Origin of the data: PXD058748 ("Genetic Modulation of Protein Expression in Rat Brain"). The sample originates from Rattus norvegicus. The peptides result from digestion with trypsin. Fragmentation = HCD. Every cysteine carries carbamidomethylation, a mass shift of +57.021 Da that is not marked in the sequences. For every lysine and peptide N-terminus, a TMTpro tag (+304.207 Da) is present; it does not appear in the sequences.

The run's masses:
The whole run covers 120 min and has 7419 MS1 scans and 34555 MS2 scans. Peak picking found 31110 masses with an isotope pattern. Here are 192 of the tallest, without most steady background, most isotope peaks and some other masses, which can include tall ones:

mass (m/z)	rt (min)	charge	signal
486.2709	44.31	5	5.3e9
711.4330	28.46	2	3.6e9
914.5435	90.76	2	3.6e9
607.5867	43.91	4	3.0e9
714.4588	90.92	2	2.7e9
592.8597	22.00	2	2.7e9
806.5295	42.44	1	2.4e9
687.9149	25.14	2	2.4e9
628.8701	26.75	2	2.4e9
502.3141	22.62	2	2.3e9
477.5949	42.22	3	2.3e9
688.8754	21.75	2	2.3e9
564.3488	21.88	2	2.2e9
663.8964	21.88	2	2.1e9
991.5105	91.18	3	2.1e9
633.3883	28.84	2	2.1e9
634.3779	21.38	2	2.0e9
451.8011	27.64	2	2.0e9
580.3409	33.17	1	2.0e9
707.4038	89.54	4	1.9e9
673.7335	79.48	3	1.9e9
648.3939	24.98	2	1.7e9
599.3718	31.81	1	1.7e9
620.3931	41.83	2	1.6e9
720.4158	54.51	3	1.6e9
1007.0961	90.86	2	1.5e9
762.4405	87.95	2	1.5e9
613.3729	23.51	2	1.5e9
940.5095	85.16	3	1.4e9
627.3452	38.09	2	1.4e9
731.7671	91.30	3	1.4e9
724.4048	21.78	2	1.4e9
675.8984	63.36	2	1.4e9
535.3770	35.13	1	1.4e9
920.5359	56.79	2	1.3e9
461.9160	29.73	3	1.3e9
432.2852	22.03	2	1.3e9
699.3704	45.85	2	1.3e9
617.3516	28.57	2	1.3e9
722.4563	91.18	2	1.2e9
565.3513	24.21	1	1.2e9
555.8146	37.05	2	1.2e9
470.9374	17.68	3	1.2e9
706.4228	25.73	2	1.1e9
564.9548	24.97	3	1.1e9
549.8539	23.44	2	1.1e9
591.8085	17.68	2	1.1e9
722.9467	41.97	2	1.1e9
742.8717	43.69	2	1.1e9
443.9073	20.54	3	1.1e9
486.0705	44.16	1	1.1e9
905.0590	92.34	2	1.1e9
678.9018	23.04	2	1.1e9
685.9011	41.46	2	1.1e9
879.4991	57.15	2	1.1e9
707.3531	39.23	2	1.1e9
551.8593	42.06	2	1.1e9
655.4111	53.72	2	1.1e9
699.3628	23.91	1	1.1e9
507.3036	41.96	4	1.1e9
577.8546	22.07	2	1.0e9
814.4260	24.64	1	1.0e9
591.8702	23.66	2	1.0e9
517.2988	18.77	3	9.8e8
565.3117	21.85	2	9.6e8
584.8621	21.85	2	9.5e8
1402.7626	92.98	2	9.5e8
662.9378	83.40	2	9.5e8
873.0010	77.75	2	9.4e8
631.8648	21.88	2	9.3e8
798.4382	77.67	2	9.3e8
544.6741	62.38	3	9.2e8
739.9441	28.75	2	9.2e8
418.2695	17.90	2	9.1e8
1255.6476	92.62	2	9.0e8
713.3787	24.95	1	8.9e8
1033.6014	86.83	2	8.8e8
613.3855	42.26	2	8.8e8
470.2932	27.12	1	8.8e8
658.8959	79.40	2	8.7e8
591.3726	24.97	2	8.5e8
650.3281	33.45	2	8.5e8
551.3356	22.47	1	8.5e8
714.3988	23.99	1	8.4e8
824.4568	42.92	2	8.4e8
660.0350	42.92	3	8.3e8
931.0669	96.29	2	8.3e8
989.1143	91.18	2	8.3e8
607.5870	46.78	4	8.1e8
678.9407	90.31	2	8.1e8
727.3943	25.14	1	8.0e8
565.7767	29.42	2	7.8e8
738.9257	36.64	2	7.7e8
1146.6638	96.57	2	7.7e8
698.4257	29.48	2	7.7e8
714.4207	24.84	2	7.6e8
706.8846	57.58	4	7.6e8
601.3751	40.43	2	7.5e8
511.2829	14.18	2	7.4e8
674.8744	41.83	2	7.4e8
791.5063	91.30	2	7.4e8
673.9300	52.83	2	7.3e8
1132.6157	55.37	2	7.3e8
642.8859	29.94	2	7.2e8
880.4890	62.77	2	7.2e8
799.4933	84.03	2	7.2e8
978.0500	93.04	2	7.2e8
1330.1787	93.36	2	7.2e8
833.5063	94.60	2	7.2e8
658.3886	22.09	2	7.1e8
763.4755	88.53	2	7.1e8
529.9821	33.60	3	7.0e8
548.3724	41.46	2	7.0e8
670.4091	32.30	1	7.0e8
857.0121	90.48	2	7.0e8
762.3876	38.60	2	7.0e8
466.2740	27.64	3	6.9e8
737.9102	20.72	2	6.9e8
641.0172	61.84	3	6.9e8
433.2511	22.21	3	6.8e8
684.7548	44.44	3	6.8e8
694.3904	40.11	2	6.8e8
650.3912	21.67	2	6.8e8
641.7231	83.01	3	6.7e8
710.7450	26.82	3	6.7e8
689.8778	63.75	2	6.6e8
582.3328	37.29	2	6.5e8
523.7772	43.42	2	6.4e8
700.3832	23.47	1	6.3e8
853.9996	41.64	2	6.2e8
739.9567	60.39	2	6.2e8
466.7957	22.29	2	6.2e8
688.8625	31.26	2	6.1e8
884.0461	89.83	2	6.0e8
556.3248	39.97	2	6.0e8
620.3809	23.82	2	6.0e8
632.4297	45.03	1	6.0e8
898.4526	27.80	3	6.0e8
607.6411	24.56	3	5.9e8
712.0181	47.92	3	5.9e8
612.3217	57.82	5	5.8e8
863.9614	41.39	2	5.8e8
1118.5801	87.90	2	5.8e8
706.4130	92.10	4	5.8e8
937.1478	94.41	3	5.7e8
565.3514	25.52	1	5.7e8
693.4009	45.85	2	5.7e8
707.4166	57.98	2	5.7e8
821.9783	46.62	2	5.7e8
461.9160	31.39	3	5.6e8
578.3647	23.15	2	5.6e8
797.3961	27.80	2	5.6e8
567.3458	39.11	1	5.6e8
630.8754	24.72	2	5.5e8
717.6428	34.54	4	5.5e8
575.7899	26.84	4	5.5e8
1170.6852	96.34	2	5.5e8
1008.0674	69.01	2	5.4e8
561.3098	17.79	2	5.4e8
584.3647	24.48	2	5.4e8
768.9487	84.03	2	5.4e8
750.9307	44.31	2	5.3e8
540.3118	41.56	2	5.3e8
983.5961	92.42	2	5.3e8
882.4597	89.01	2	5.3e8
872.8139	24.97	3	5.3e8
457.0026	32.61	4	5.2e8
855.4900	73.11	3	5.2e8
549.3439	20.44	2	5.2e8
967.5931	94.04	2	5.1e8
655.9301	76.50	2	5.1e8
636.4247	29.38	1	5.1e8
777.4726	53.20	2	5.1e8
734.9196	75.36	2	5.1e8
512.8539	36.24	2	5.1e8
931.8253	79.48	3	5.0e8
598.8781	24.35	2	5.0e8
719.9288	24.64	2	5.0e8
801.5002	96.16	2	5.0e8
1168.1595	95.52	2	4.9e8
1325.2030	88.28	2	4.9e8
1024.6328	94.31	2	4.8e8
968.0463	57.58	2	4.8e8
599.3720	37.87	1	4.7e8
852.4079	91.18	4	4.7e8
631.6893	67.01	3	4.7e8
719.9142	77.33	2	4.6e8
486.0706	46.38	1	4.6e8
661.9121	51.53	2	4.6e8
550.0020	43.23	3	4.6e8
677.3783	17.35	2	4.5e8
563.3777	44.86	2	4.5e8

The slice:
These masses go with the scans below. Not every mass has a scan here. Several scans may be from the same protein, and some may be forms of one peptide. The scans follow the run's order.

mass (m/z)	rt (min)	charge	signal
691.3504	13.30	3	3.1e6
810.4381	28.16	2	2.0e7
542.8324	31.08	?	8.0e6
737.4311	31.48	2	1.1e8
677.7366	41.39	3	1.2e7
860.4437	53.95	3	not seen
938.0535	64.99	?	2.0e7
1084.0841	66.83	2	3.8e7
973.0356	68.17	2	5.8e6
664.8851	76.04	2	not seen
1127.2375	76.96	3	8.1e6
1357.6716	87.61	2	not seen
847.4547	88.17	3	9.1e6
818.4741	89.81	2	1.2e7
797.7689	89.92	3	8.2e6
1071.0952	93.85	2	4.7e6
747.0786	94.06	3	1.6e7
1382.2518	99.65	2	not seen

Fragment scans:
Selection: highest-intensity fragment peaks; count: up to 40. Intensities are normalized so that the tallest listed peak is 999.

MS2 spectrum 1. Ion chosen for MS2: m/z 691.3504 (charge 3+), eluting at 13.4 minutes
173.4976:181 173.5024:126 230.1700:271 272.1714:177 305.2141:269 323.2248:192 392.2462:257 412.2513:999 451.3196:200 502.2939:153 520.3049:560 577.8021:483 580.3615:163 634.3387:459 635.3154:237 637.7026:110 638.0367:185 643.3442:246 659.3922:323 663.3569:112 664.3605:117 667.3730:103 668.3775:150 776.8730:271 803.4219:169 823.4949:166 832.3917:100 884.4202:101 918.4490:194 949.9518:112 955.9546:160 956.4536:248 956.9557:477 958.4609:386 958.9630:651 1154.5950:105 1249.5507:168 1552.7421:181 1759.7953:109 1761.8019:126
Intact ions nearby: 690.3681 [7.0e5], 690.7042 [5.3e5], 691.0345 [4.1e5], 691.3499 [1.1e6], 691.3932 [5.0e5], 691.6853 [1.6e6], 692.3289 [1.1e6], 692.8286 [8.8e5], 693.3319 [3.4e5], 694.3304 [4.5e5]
Peptide call: SQPADDSEDSREK
Probability correct: 0.99
Source protein: Jouberin (Ahi1, Q6DTM3)
Matched peaks:
m/z 305.21: whole tag
m/z 392.25: b1
m/z 412.25: y4(2+)
m/z 451.32: y1
m/z 502.29: b2-H2O
m/z 520.30: b2
m/z 577.80: y7(2+)
m/z 580.36: y2
m/z 635.32: y8(2+)
m/z 776.87: y11(2+)
m/z 803.42: b5
m/z 823.49: y4
m/z 832.39: y12-NH3(2+)
m/z 918.45: b6
m/z 1154.60: y7
m/z 1249.55: b9
m/z 1552.74: y11

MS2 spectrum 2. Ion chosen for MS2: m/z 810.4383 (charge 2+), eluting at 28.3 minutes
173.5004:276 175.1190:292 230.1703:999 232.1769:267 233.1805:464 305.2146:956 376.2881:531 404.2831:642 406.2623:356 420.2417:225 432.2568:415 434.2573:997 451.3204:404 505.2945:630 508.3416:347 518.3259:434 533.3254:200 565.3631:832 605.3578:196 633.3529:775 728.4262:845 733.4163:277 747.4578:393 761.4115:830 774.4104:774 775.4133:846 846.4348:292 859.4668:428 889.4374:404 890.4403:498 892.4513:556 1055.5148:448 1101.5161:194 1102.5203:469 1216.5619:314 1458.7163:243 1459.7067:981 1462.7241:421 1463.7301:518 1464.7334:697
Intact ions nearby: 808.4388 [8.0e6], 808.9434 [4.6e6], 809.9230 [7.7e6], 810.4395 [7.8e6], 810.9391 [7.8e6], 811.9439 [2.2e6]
Peptide call: EAQQMYGGK
Probability correct: 0.99
Source protein: Prostaglandin E synthase 2 (Ptges2, D4AE56)
Matched peaks:
m/z 305.21: whole tag
m/z 406.26: a1
m/z 434.26: b1
m/z 451.32: y1
m/z 505.29: b2
m/z 508.34: y2
m/z 565.36: y3
m/z 605.36: a3
m/z 633.35: b3
m/z 728.43: y4
m/z 733.42: a4
m/z 761.41: b4
m/z 859.47: y5
m/z 892.45: b5
m/z 1055.51: b6

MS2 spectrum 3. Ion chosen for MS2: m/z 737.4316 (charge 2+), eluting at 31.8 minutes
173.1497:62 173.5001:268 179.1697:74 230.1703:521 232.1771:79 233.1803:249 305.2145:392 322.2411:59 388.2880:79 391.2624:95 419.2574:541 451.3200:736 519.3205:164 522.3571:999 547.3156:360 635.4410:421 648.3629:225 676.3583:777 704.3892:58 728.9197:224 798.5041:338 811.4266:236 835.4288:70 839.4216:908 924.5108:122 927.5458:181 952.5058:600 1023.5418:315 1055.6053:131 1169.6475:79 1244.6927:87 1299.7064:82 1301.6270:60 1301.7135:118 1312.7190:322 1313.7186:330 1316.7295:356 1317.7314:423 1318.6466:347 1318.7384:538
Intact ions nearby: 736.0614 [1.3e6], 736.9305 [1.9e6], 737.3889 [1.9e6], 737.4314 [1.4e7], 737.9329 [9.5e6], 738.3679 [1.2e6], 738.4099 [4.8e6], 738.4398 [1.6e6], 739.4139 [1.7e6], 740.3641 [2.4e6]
Peptide call: NQEYIAK
Probability correct: 0.99
Source protein: Inositol 1,4,5-trisphosphate-gated calcium channel ITPR1 (Itpr1, P29994) (or a close relative)
Matched peaks:
m/z 305.21: whole tag
m/z 391.26: a1
m/z 419.26: b1
m/z 451.32: y1
m/z 519.32: a2
m/z 522.36: y2
m/z 547.32: b2
m/z 635.44: y3
m/z 648.36: a3
m/z 676.36: b3
m/z 728.92: parent-NH3(2+)
m/z 798.50: y4
m/z 811.43: a4
m/z 839.42: b4
m/z 924.51: a5
m/z 927.55: y5
m/z 952.51: b5
m/z 1023.54: b6
m/z 1055.61: y6

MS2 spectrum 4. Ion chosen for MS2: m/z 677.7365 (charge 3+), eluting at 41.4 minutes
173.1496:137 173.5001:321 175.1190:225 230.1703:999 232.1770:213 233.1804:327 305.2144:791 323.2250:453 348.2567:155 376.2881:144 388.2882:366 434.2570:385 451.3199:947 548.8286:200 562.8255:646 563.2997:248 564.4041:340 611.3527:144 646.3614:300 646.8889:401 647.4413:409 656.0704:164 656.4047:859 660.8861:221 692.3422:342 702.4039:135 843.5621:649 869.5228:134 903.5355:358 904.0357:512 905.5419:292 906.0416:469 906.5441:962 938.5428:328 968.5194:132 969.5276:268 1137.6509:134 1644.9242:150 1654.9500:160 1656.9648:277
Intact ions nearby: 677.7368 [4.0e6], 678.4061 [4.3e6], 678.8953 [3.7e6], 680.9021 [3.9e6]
Peptide call: EEEKPVM(ox)LK
Probability correct: 0.99
Source protein: Inositol 1,4,5-trisphosphate-gated calcium channel ITPR1 (Itpr1, P29994)
Matched peaks:
m/z 305.21: whole tag
m/z 434.26: b1
m/z 451.32: y1
m/z 562.83: b4(2+)
m/z 563.30: b2
m/z 564.40: y2
m/z 611.35: b5(2+)
m/z 647.44: y3-CH4SO
m/z 656.40: parent-CH4SO(3+)
m/z 660.89: b6(2+)
m/z 692.34: b3
m/z 843.56: y5-CH4SO

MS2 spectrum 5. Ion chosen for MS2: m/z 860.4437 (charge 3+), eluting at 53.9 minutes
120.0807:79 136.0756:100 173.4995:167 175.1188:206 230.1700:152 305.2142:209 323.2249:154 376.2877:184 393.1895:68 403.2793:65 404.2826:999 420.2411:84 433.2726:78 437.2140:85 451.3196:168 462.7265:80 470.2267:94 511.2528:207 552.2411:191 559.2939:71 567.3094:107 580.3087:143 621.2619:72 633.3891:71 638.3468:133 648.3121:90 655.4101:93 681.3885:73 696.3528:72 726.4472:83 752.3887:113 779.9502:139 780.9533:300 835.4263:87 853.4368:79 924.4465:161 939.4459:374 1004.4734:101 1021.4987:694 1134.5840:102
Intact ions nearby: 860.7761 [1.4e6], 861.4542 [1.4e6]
Peptide call: VPPQNDSFGAQLPPMHQQQR
Probability correct: 0.90
Source protein: Far upstream element-binding protein 1 (Fubp1, Q32PX7)
Matched peaks:
m/z 120.08: immonium F
m/z 175.12: y1
m/z 305.21: whole tag
m/z 376.29: a1
m/z 404.28: b1
m/z 437.21: int. PPQN
m/z 462.73: y7(2+)
m/z 511.25: y8(2+)
m/z 552.24: int. PPQND
m/z 559.29: y4
m/z 696.35: y5
m/z 726.45: b4
m/z 924.45: y7
m/z 1004.47: y8-NH3
m/z 1021.50: y8
m/z 1134.58: y9

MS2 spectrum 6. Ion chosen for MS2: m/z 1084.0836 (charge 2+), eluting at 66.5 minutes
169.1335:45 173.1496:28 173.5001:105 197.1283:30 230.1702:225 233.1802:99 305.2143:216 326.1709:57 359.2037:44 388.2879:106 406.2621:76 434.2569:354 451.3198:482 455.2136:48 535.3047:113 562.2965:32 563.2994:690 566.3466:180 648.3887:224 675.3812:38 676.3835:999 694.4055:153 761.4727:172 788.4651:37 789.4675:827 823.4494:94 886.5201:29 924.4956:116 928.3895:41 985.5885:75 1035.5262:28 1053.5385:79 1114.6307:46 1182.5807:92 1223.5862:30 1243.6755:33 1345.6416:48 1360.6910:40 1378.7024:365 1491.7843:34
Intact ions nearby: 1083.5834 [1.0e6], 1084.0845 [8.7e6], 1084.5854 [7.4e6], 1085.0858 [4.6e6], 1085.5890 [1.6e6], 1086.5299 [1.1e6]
Peptide call: EELLPVEETEQDK
Probability correct: 0.99
Source protein: Inositol 1,4,5-trisphosphate-gated calcium channel ITPR1 (Itpr1, P29994)
Matched peaks:
m/z 169.13: int. PV-CO
m/z 197.13: int. PV
m/z 305.21: whole tag
m/z 326.17: int. PVE
m/z 406.26: a1
m/z 434.26: b1
m/z 451.32: y1
m/z 455.21: int. PVEE
m/z 535.30: a2
m/z 563.30: b2
m/z 566.35: y2
m/z 648.39: a3
m/z 676.38: b3
m/z 694.41: y3
m/z 761.47: a4
m/z 789.47: b4
m/z 823.45: y4
m/z 886.52: b5
m/z 924.50: y5
m/z 985.59: b6
m/z 1035.53: y6-H2O
m/z 1053.54: y6
m/z 1114.63: b7
m/z 1182.58: y7
m/z 1243.68: b8
m/z 1360.69: y9-H2O
m/z 1378.70: y9
m/z 1491.78: y10

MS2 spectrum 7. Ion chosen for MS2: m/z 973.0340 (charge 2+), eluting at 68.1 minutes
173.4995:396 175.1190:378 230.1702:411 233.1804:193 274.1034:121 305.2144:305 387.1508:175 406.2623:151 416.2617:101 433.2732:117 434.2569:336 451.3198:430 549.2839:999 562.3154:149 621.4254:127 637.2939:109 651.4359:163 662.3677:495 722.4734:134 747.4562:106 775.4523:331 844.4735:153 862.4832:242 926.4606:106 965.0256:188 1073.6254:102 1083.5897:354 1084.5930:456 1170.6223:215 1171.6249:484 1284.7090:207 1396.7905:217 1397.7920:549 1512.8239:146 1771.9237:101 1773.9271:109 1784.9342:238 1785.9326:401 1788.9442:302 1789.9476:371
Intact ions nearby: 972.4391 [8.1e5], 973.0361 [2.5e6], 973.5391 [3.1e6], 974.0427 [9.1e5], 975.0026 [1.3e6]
Peptide call: EDLLSPINQNTLQR
Probability correct: 0.99
Source protein: RPTOR independent companion of MTOR, complex 2 (Rictor, A0A8I5ZNG4)
Matched peaks:
m/z 175.12: y1
m/z 305.21: whole tag
m/z 406.26: a1
m/z 416.26: y3
m/z 434.26: b1
m/z 549.28: b2
m/z 662.37: b3
m/z 747.46: a4
m/z 775.45: b4
m/z 844.47: b5-H2O
m/z 862.48: b5
m/z 1083.59: y9
m/z 1084.59: y9 13C
m/z 1170.62: y10
m/z 1396.79: y12

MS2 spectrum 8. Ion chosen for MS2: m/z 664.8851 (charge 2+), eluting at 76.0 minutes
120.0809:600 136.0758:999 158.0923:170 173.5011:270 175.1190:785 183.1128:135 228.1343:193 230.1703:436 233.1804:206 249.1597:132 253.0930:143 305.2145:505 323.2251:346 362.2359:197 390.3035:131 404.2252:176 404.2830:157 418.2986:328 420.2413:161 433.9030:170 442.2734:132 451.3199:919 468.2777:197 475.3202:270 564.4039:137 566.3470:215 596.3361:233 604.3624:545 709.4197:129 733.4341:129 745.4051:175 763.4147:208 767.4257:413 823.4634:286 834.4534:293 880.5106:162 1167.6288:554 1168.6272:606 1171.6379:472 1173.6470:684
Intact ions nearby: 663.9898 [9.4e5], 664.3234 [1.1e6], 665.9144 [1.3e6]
Peptide call: YQLNLFAR
Probability correct: 0.99
Source protein: Inositol 1,4,5-trisphosphate-gated calcium channel ITPR1 (Itpr1, P29994) (or a close relative)
Matched peaks:
m/z 120.08: immonium F
m/z 136.08: immonium Y
m/z 158.09: y1-NH3
m/z 175.12: y1
m/z 305.21: whole tag
m/z 468.28: b1
m/z 596.34: b2
m/z 709.42: b3
m/z 733.43: y6
m/z 823.46: b4

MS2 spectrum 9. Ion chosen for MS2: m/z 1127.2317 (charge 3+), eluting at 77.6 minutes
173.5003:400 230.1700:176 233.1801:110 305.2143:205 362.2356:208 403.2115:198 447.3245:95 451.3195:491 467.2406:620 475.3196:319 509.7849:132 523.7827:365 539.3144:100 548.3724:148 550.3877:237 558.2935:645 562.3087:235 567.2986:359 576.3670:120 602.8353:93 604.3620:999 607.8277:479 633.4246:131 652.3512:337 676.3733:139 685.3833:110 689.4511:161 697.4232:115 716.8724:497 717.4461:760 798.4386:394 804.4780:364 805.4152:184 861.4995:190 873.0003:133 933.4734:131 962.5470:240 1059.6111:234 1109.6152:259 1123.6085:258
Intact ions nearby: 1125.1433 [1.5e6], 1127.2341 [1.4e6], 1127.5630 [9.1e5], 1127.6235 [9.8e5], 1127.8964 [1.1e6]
Peptide call: AYHEQLSVAEITSSCFEPNSQM(ox)VK
Probability correct: 0.99
Source protein: Tubulin alpha-8 chain (Tuba8, Q6AY56)
Matched peaks:
m/z 305.21: whole tag
m/z 403.21: b4(2+)
m/z 451.32: y1
m/z 467.24: b5(2+)
m/z 523.78: b6(2+)
m/z 539.31: b2
m/z 550.39: y2
m/z 558.29: b7-H2O(2+)
m/z 562.31: y7(2+)
m/z 567.30: b7(2+)
m/z 607.83: b8-H2O(2+)
m/z 633.42: y3-CH4SO
m/z 652.35: b9(2+)
m/z 676.37: b3
m/z 697.42: y3
m/z 716.87: b10(2+)
m/z 805.42: b4
m/z 933.47: b5
m/z 1059.61: y7-CH4SO
m/z 1123.61: y7

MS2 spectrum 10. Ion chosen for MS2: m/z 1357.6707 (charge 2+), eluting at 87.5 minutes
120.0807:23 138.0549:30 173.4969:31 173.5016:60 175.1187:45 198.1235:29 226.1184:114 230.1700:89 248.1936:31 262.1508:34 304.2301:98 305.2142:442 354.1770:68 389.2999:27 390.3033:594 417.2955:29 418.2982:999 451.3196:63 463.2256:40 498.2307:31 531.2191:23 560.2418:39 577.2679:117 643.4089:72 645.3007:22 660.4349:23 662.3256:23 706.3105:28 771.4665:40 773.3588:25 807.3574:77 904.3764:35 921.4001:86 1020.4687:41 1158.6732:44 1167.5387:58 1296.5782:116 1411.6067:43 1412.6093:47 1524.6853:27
Peptide call: LPQQGSFQIDEFVNTENNSSR
Probability correct: 0.99
Source protein: Jouberin (Ahi1, Q6DTM3)
Matched peaks:
m/z 120.08: immonium F
m/z 175.12: y1
m/z 198.12: int. PQ-CO
m/z 226.12: int. PQ
m/z 262.15: y2
m/z 305.21: whole tag
m/z 354.18: int. PQQ
m/z 390.30: a1
m/z 418.30: b1
m/z 463.23: y4
m/z 498.23: int. PQQGS
m/z 560.24: y5-NH3
m/z 577.27: y5
m/z 643.41: b3
m/z 645.30: int. PQQGSF
m/z 706.31: y6
m/z 771.47: b4
m/z 807.36: y7
m/z 904.38: y8-NH3
m/z 921.40: y8
m/z 1020.47: y9
m/z 1167.54: y10
m/z 1296.58: y11
m/z 1411.61: y12
m/z 1412.61: y12 13C
m/z 1524.69: y13

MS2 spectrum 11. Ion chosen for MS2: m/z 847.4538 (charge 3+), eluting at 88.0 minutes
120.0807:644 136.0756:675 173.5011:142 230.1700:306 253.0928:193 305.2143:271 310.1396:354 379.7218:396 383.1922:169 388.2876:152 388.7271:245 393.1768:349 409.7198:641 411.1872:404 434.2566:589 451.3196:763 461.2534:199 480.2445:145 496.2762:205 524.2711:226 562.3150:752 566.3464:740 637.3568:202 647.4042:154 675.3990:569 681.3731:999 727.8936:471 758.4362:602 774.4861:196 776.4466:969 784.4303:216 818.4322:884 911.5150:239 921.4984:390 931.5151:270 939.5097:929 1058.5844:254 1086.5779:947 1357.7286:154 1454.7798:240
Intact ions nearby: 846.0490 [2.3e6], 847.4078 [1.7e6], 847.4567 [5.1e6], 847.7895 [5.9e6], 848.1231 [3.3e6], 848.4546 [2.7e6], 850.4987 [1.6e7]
Peptide call: EQLTYFPPDTLLHDDK
Probability correct: 0.99
Source protein: Jouberin (Ahi1, Q6DTM3)
Matched peaks:
m/z 120.08: immonium F
m/z 136.08: immonium Y
m/z 253.09: int. HD
m/z 305.21: whole tag
m/z 310.14: int. PPD
m/z 409.72: y4(2+)
m/z 411.19: int. PPDT
m/z 434.26: b1
m/z 451.32: y1
m/z 524.27: int. PPDTL
m/z 562.32: b2
m/z 566.35: y2
m/z 637.36: int. PPDTLL
m/z 647.40: a3
m/z 675.40: b3
m/z 681.37: y3
m/z 727.89: y10(2+)
m/z 758.44: b4-H2O
m/z 776.45: b4
m/z 818.43: y4
m/z 911.52: a5
m/z 921.50: b5-H2O
m/z 931.52: y5
m/z 939.51: b5
m/z 1058.58: a6
m/z 1086.58: b6
m/z 1357.73: y9
m/z 1454.78: y10

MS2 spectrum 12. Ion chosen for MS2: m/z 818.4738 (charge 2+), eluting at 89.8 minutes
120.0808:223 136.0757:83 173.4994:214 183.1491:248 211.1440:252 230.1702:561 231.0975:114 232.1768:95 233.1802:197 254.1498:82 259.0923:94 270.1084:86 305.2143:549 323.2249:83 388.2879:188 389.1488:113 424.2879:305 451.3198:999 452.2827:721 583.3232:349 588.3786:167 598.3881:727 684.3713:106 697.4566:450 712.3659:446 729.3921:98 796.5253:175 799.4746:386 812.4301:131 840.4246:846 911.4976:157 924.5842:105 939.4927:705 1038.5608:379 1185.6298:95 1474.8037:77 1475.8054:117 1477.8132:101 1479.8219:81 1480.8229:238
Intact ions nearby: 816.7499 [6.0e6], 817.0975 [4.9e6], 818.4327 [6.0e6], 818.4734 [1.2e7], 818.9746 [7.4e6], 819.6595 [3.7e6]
Peptide call: FMEQVVFK
Probability correct: 0.99
Source protein: Actin related protein 3B (Actr3b, A0ABK0LJX9)
Matched peaks:
m/z 120.08: immonium F
m/z 305.21: whole tag
m/z 389.15: int. MEQ
m/z 424.29: a1
m/z 451.32: y1
m/z 452.28: b1
m/z 583.32: b2
m/z 598.39: y2
m/z 684.37: a3
m/z 697.46: y3
m/z 712.37: b3
m/z 796.53: y4
m/z 812.43: a4
m/z 840.42: b4
m/z 911.50: a5
m/z 924.58: y5
m/z 939.49: b5
m/z 1038.56: b6
m/z 1185.63: b7

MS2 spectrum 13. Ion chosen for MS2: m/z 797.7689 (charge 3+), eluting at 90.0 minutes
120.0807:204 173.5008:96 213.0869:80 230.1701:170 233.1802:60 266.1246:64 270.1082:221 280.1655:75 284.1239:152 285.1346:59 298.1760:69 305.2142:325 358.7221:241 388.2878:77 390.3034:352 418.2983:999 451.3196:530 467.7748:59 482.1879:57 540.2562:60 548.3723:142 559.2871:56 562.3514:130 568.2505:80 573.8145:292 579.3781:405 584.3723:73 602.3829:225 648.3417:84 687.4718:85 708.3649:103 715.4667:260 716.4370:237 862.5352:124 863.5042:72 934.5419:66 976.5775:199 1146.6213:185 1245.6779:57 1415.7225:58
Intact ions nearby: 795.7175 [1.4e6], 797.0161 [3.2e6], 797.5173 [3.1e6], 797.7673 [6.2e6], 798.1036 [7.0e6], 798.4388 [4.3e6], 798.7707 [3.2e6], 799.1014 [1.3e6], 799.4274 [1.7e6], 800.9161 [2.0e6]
Peptide call: LPSLFNPGDPDAFHQK
Probability correct: 0.99
Source protein: Conserved oligomeric Golgi complex subunit 2 (Cog2, A6KJ08)
Matched peaks:
m/z 120.08: immonium F
m/z 213.09: int. DP
m/z 266.12: int. HQ
m/z 270.11: int. PGD
m/z 280.17: int. PSL-H2O
m/z 284.12: int. PDA
m/z 285.13: int. FH
m/z 298.18: int. PSL
m/z 305.21: whole tag
m/z 358.72: y3(2+)
m/z 390.30: a1
m/z 418.30: b1
m/z 451.32: y1
m/z 467.77: y5(2+)
m/z 482.19: int. PGDPD
m/z 559.29: int. PSLFN
m/z 562.35: y2-NH3
m/z 568.25: int. PDAFH
m/z 573.81: y7(2+)
m/z 579.38: y2
m/z 584.37: b3-H2O
m/z 602.38: b3
m/z 687.47: a4
m/z 708.36: y10(2+)
m/z 715.47: b4
m/z 716.44: y3
m/z 862.54: b5
m/z 863.50: y4
m/z 934.54: y5
m/z 976.58: b6
m/z 1146.62: y7
m/z 1245.68: b9
m/z 1415.72: y10

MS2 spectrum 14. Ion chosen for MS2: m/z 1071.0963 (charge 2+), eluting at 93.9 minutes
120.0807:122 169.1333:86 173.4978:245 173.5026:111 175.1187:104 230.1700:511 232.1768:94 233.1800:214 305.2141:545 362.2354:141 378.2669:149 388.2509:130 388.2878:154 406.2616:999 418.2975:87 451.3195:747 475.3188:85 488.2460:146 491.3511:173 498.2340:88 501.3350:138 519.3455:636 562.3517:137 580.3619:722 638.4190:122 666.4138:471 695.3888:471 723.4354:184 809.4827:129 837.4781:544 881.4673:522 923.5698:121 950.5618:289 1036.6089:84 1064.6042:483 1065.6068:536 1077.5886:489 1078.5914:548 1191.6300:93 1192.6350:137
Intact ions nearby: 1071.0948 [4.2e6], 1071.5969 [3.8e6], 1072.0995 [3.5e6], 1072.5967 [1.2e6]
Peptide call: TIFGNLNPVWDEK
Probability correct: 0.99
Source protein: Protein unc-13 homolog C (Unc13c, Q62770)
Matched peaks:
m/z 120.08: immonium F
m/z 305.21: whole tag
m/z 378.27: a1
m/z 406.26: b1
m/z 451.32: y1
m/z 491.35: a2
m/z 498.23: int. PVWD
m/z 501.34: b2-H2O
m/z 519.35: b2
m/z 562.35: y2-H2O
m/z 580.36: y2
m/z 638.42: a3
m/z 666.41: b3
m/z 695.39: y3
m/z 723.44: b4
m/z 809.48: a5
m/z 837.48: b5
m/z 881.47: y4
m/z 950.56: b6
m/z 1036.61: a7
m/z 1064.60: b7
m/z 1065.61: b7 13C
m/z 1077.59: y6
m/z 1078.59: y6 13C
m/z 1191.63: y7

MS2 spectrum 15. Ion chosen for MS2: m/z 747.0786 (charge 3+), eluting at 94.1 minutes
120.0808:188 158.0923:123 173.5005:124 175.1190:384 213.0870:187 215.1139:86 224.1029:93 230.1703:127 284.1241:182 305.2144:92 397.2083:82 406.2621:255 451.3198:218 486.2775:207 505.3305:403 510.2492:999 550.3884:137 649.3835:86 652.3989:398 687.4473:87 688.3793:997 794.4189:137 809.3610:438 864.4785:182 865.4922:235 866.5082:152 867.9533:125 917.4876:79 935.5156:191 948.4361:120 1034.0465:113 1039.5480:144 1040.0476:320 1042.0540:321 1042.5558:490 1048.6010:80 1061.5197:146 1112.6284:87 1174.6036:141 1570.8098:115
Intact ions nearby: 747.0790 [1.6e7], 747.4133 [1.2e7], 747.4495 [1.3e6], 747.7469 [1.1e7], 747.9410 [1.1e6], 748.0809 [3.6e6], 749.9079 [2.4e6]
Peptide call: TVFPDAIIIRPSDMFGR
Probability correct: 0.99
Source protein: NADH dehydrogenase [ubiquinone] 1 alpha subcomplex subunit 9, mitochondrial (Ndufa9, Q5BK63)
Matched peaks:
m/z 120.08: immonium F
m/z 158.09: y1-NH3
m/z 175.12: y1
m/z 213.09: int. PD
m/z 215.11: y2-NH3
m/z 284.12: int. PDA
m/z 305.21: whole tag
m/z 397.21: int. PDAI
m/z 406.26: b1
m/z 505.33: b2
m/z 510.25: y4
m/z 652.40: b3
m/z 688.38: y12(2+)
m/z 794.42: y14(2+)
m/z 809.36: y7
m/z 864.48: b5
m/z 865.49: b13(2+)
m/z 867.95: y15(2+)
m/z 917.49: y16(2+)
m/z 935.52: b6
m/z 948.44: y8-NH3
m/z 1048.60: b7
m/z 1061.52: y9-NH3
m/z 1174.60: y10-NH3
m/z 1570.81: y14-NH3

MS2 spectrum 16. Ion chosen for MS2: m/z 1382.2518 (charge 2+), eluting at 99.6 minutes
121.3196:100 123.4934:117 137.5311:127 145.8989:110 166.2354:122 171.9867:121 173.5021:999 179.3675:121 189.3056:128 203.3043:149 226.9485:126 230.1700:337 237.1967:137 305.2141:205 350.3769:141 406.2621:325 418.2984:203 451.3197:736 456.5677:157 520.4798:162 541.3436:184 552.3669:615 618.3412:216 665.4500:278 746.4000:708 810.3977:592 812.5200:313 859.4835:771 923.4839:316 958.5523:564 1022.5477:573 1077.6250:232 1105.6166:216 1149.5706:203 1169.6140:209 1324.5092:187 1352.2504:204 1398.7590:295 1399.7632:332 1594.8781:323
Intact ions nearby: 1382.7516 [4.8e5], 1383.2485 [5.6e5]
Peptide call: TM(ox)EQIVFPVPSICEFLTK
Probability correct: 0.99
Source protein: Inositol 1,4,5-trisphosphate-gated calcium channel ITPR1 (Itpr1, P29994)
Matched peaks:
m/z 305.21: whole tag
m/z 406.26: b1
m/z 451.32: y1
m/z 552.37: y2
m/z 618.34: b3-CH4SO
m/z 665.45: y3
m/z 746.40: b4-CH4SO
m/z 810.40: b4
m/z 812.52: y4
m/z 859.48: b5-CH4SO
m/z 923.48: b5
m/z 958.55: b6-CH4SO
m/z 1022.55: b6
m/z 1105.62: b7-CH4SO
m/z 1169.61: b7
m/z 1398.76: y9
m/z 1399.76: y9 13C
m/z 1594.88: y11

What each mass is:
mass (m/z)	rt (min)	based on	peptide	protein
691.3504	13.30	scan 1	SQPADDSEDSREK	Ahi1
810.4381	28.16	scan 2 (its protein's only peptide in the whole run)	EAQQMYGGK	Ptges2 (rests on one peptide)
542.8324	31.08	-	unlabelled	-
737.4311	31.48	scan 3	NQEYIAK	Itpr1 (or a close relative)
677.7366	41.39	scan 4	EEEKPVM(ox)LK	Itpr1
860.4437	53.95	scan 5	VPPQNDSFGAQLPPMHQQQR	Fubp1
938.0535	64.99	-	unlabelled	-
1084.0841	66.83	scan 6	EELLPVEETEQDK	Itpr1
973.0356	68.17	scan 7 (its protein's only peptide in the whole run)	EDLLSPINQNTLQR	Rictor (rests on one peptide)
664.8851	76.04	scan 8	YQLNLFAR	Itpr1 (or a close relative)
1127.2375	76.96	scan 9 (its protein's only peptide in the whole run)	AYHEQLSVAEITSSCFEPNSQM(ox)VK	Tuba8 (rests on one peptide)
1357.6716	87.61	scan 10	LPQQGSFQIDEFVNTENNSSR	Ahi1
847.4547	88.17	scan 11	EQLTYFPPDTLLHDDK	Ahi1
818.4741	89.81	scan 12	FMEQVVFK	Actr3b
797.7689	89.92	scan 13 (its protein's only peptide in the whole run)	LPSLFNPGDPDAFHQK	Cog2 (rests on one peptide)
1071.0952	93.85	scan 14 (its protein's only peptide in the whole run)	TIFGNLNPVWDEK	Unc13c (rests on one peptide)
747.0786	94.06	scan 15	TVFPDAIIIRPSDMFGR	Ndufa9
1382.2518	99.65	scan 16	TM(ox)EQIVFPVPSICEFLTK	Itpr1

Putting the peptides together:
- Scans 1, 10 and 11: 3 peptides of Jouberin (Ahi1, Q6DTM3). These scans cover residues 20-32, 67-82 and 806-826 of its 1047 residues.
- Scans 3, 4, 6, 8 and 16: 5 peptides of Inositol 1,4,5-trisphosphate-gated calcium channel ITPR1 (Itpr1, P29994). These scans cover residues 409-417, 570-576, 735-742, 2204-2221 and 2512-2524 of its 2750 residues. 2 of the peptides could also come from a close relative.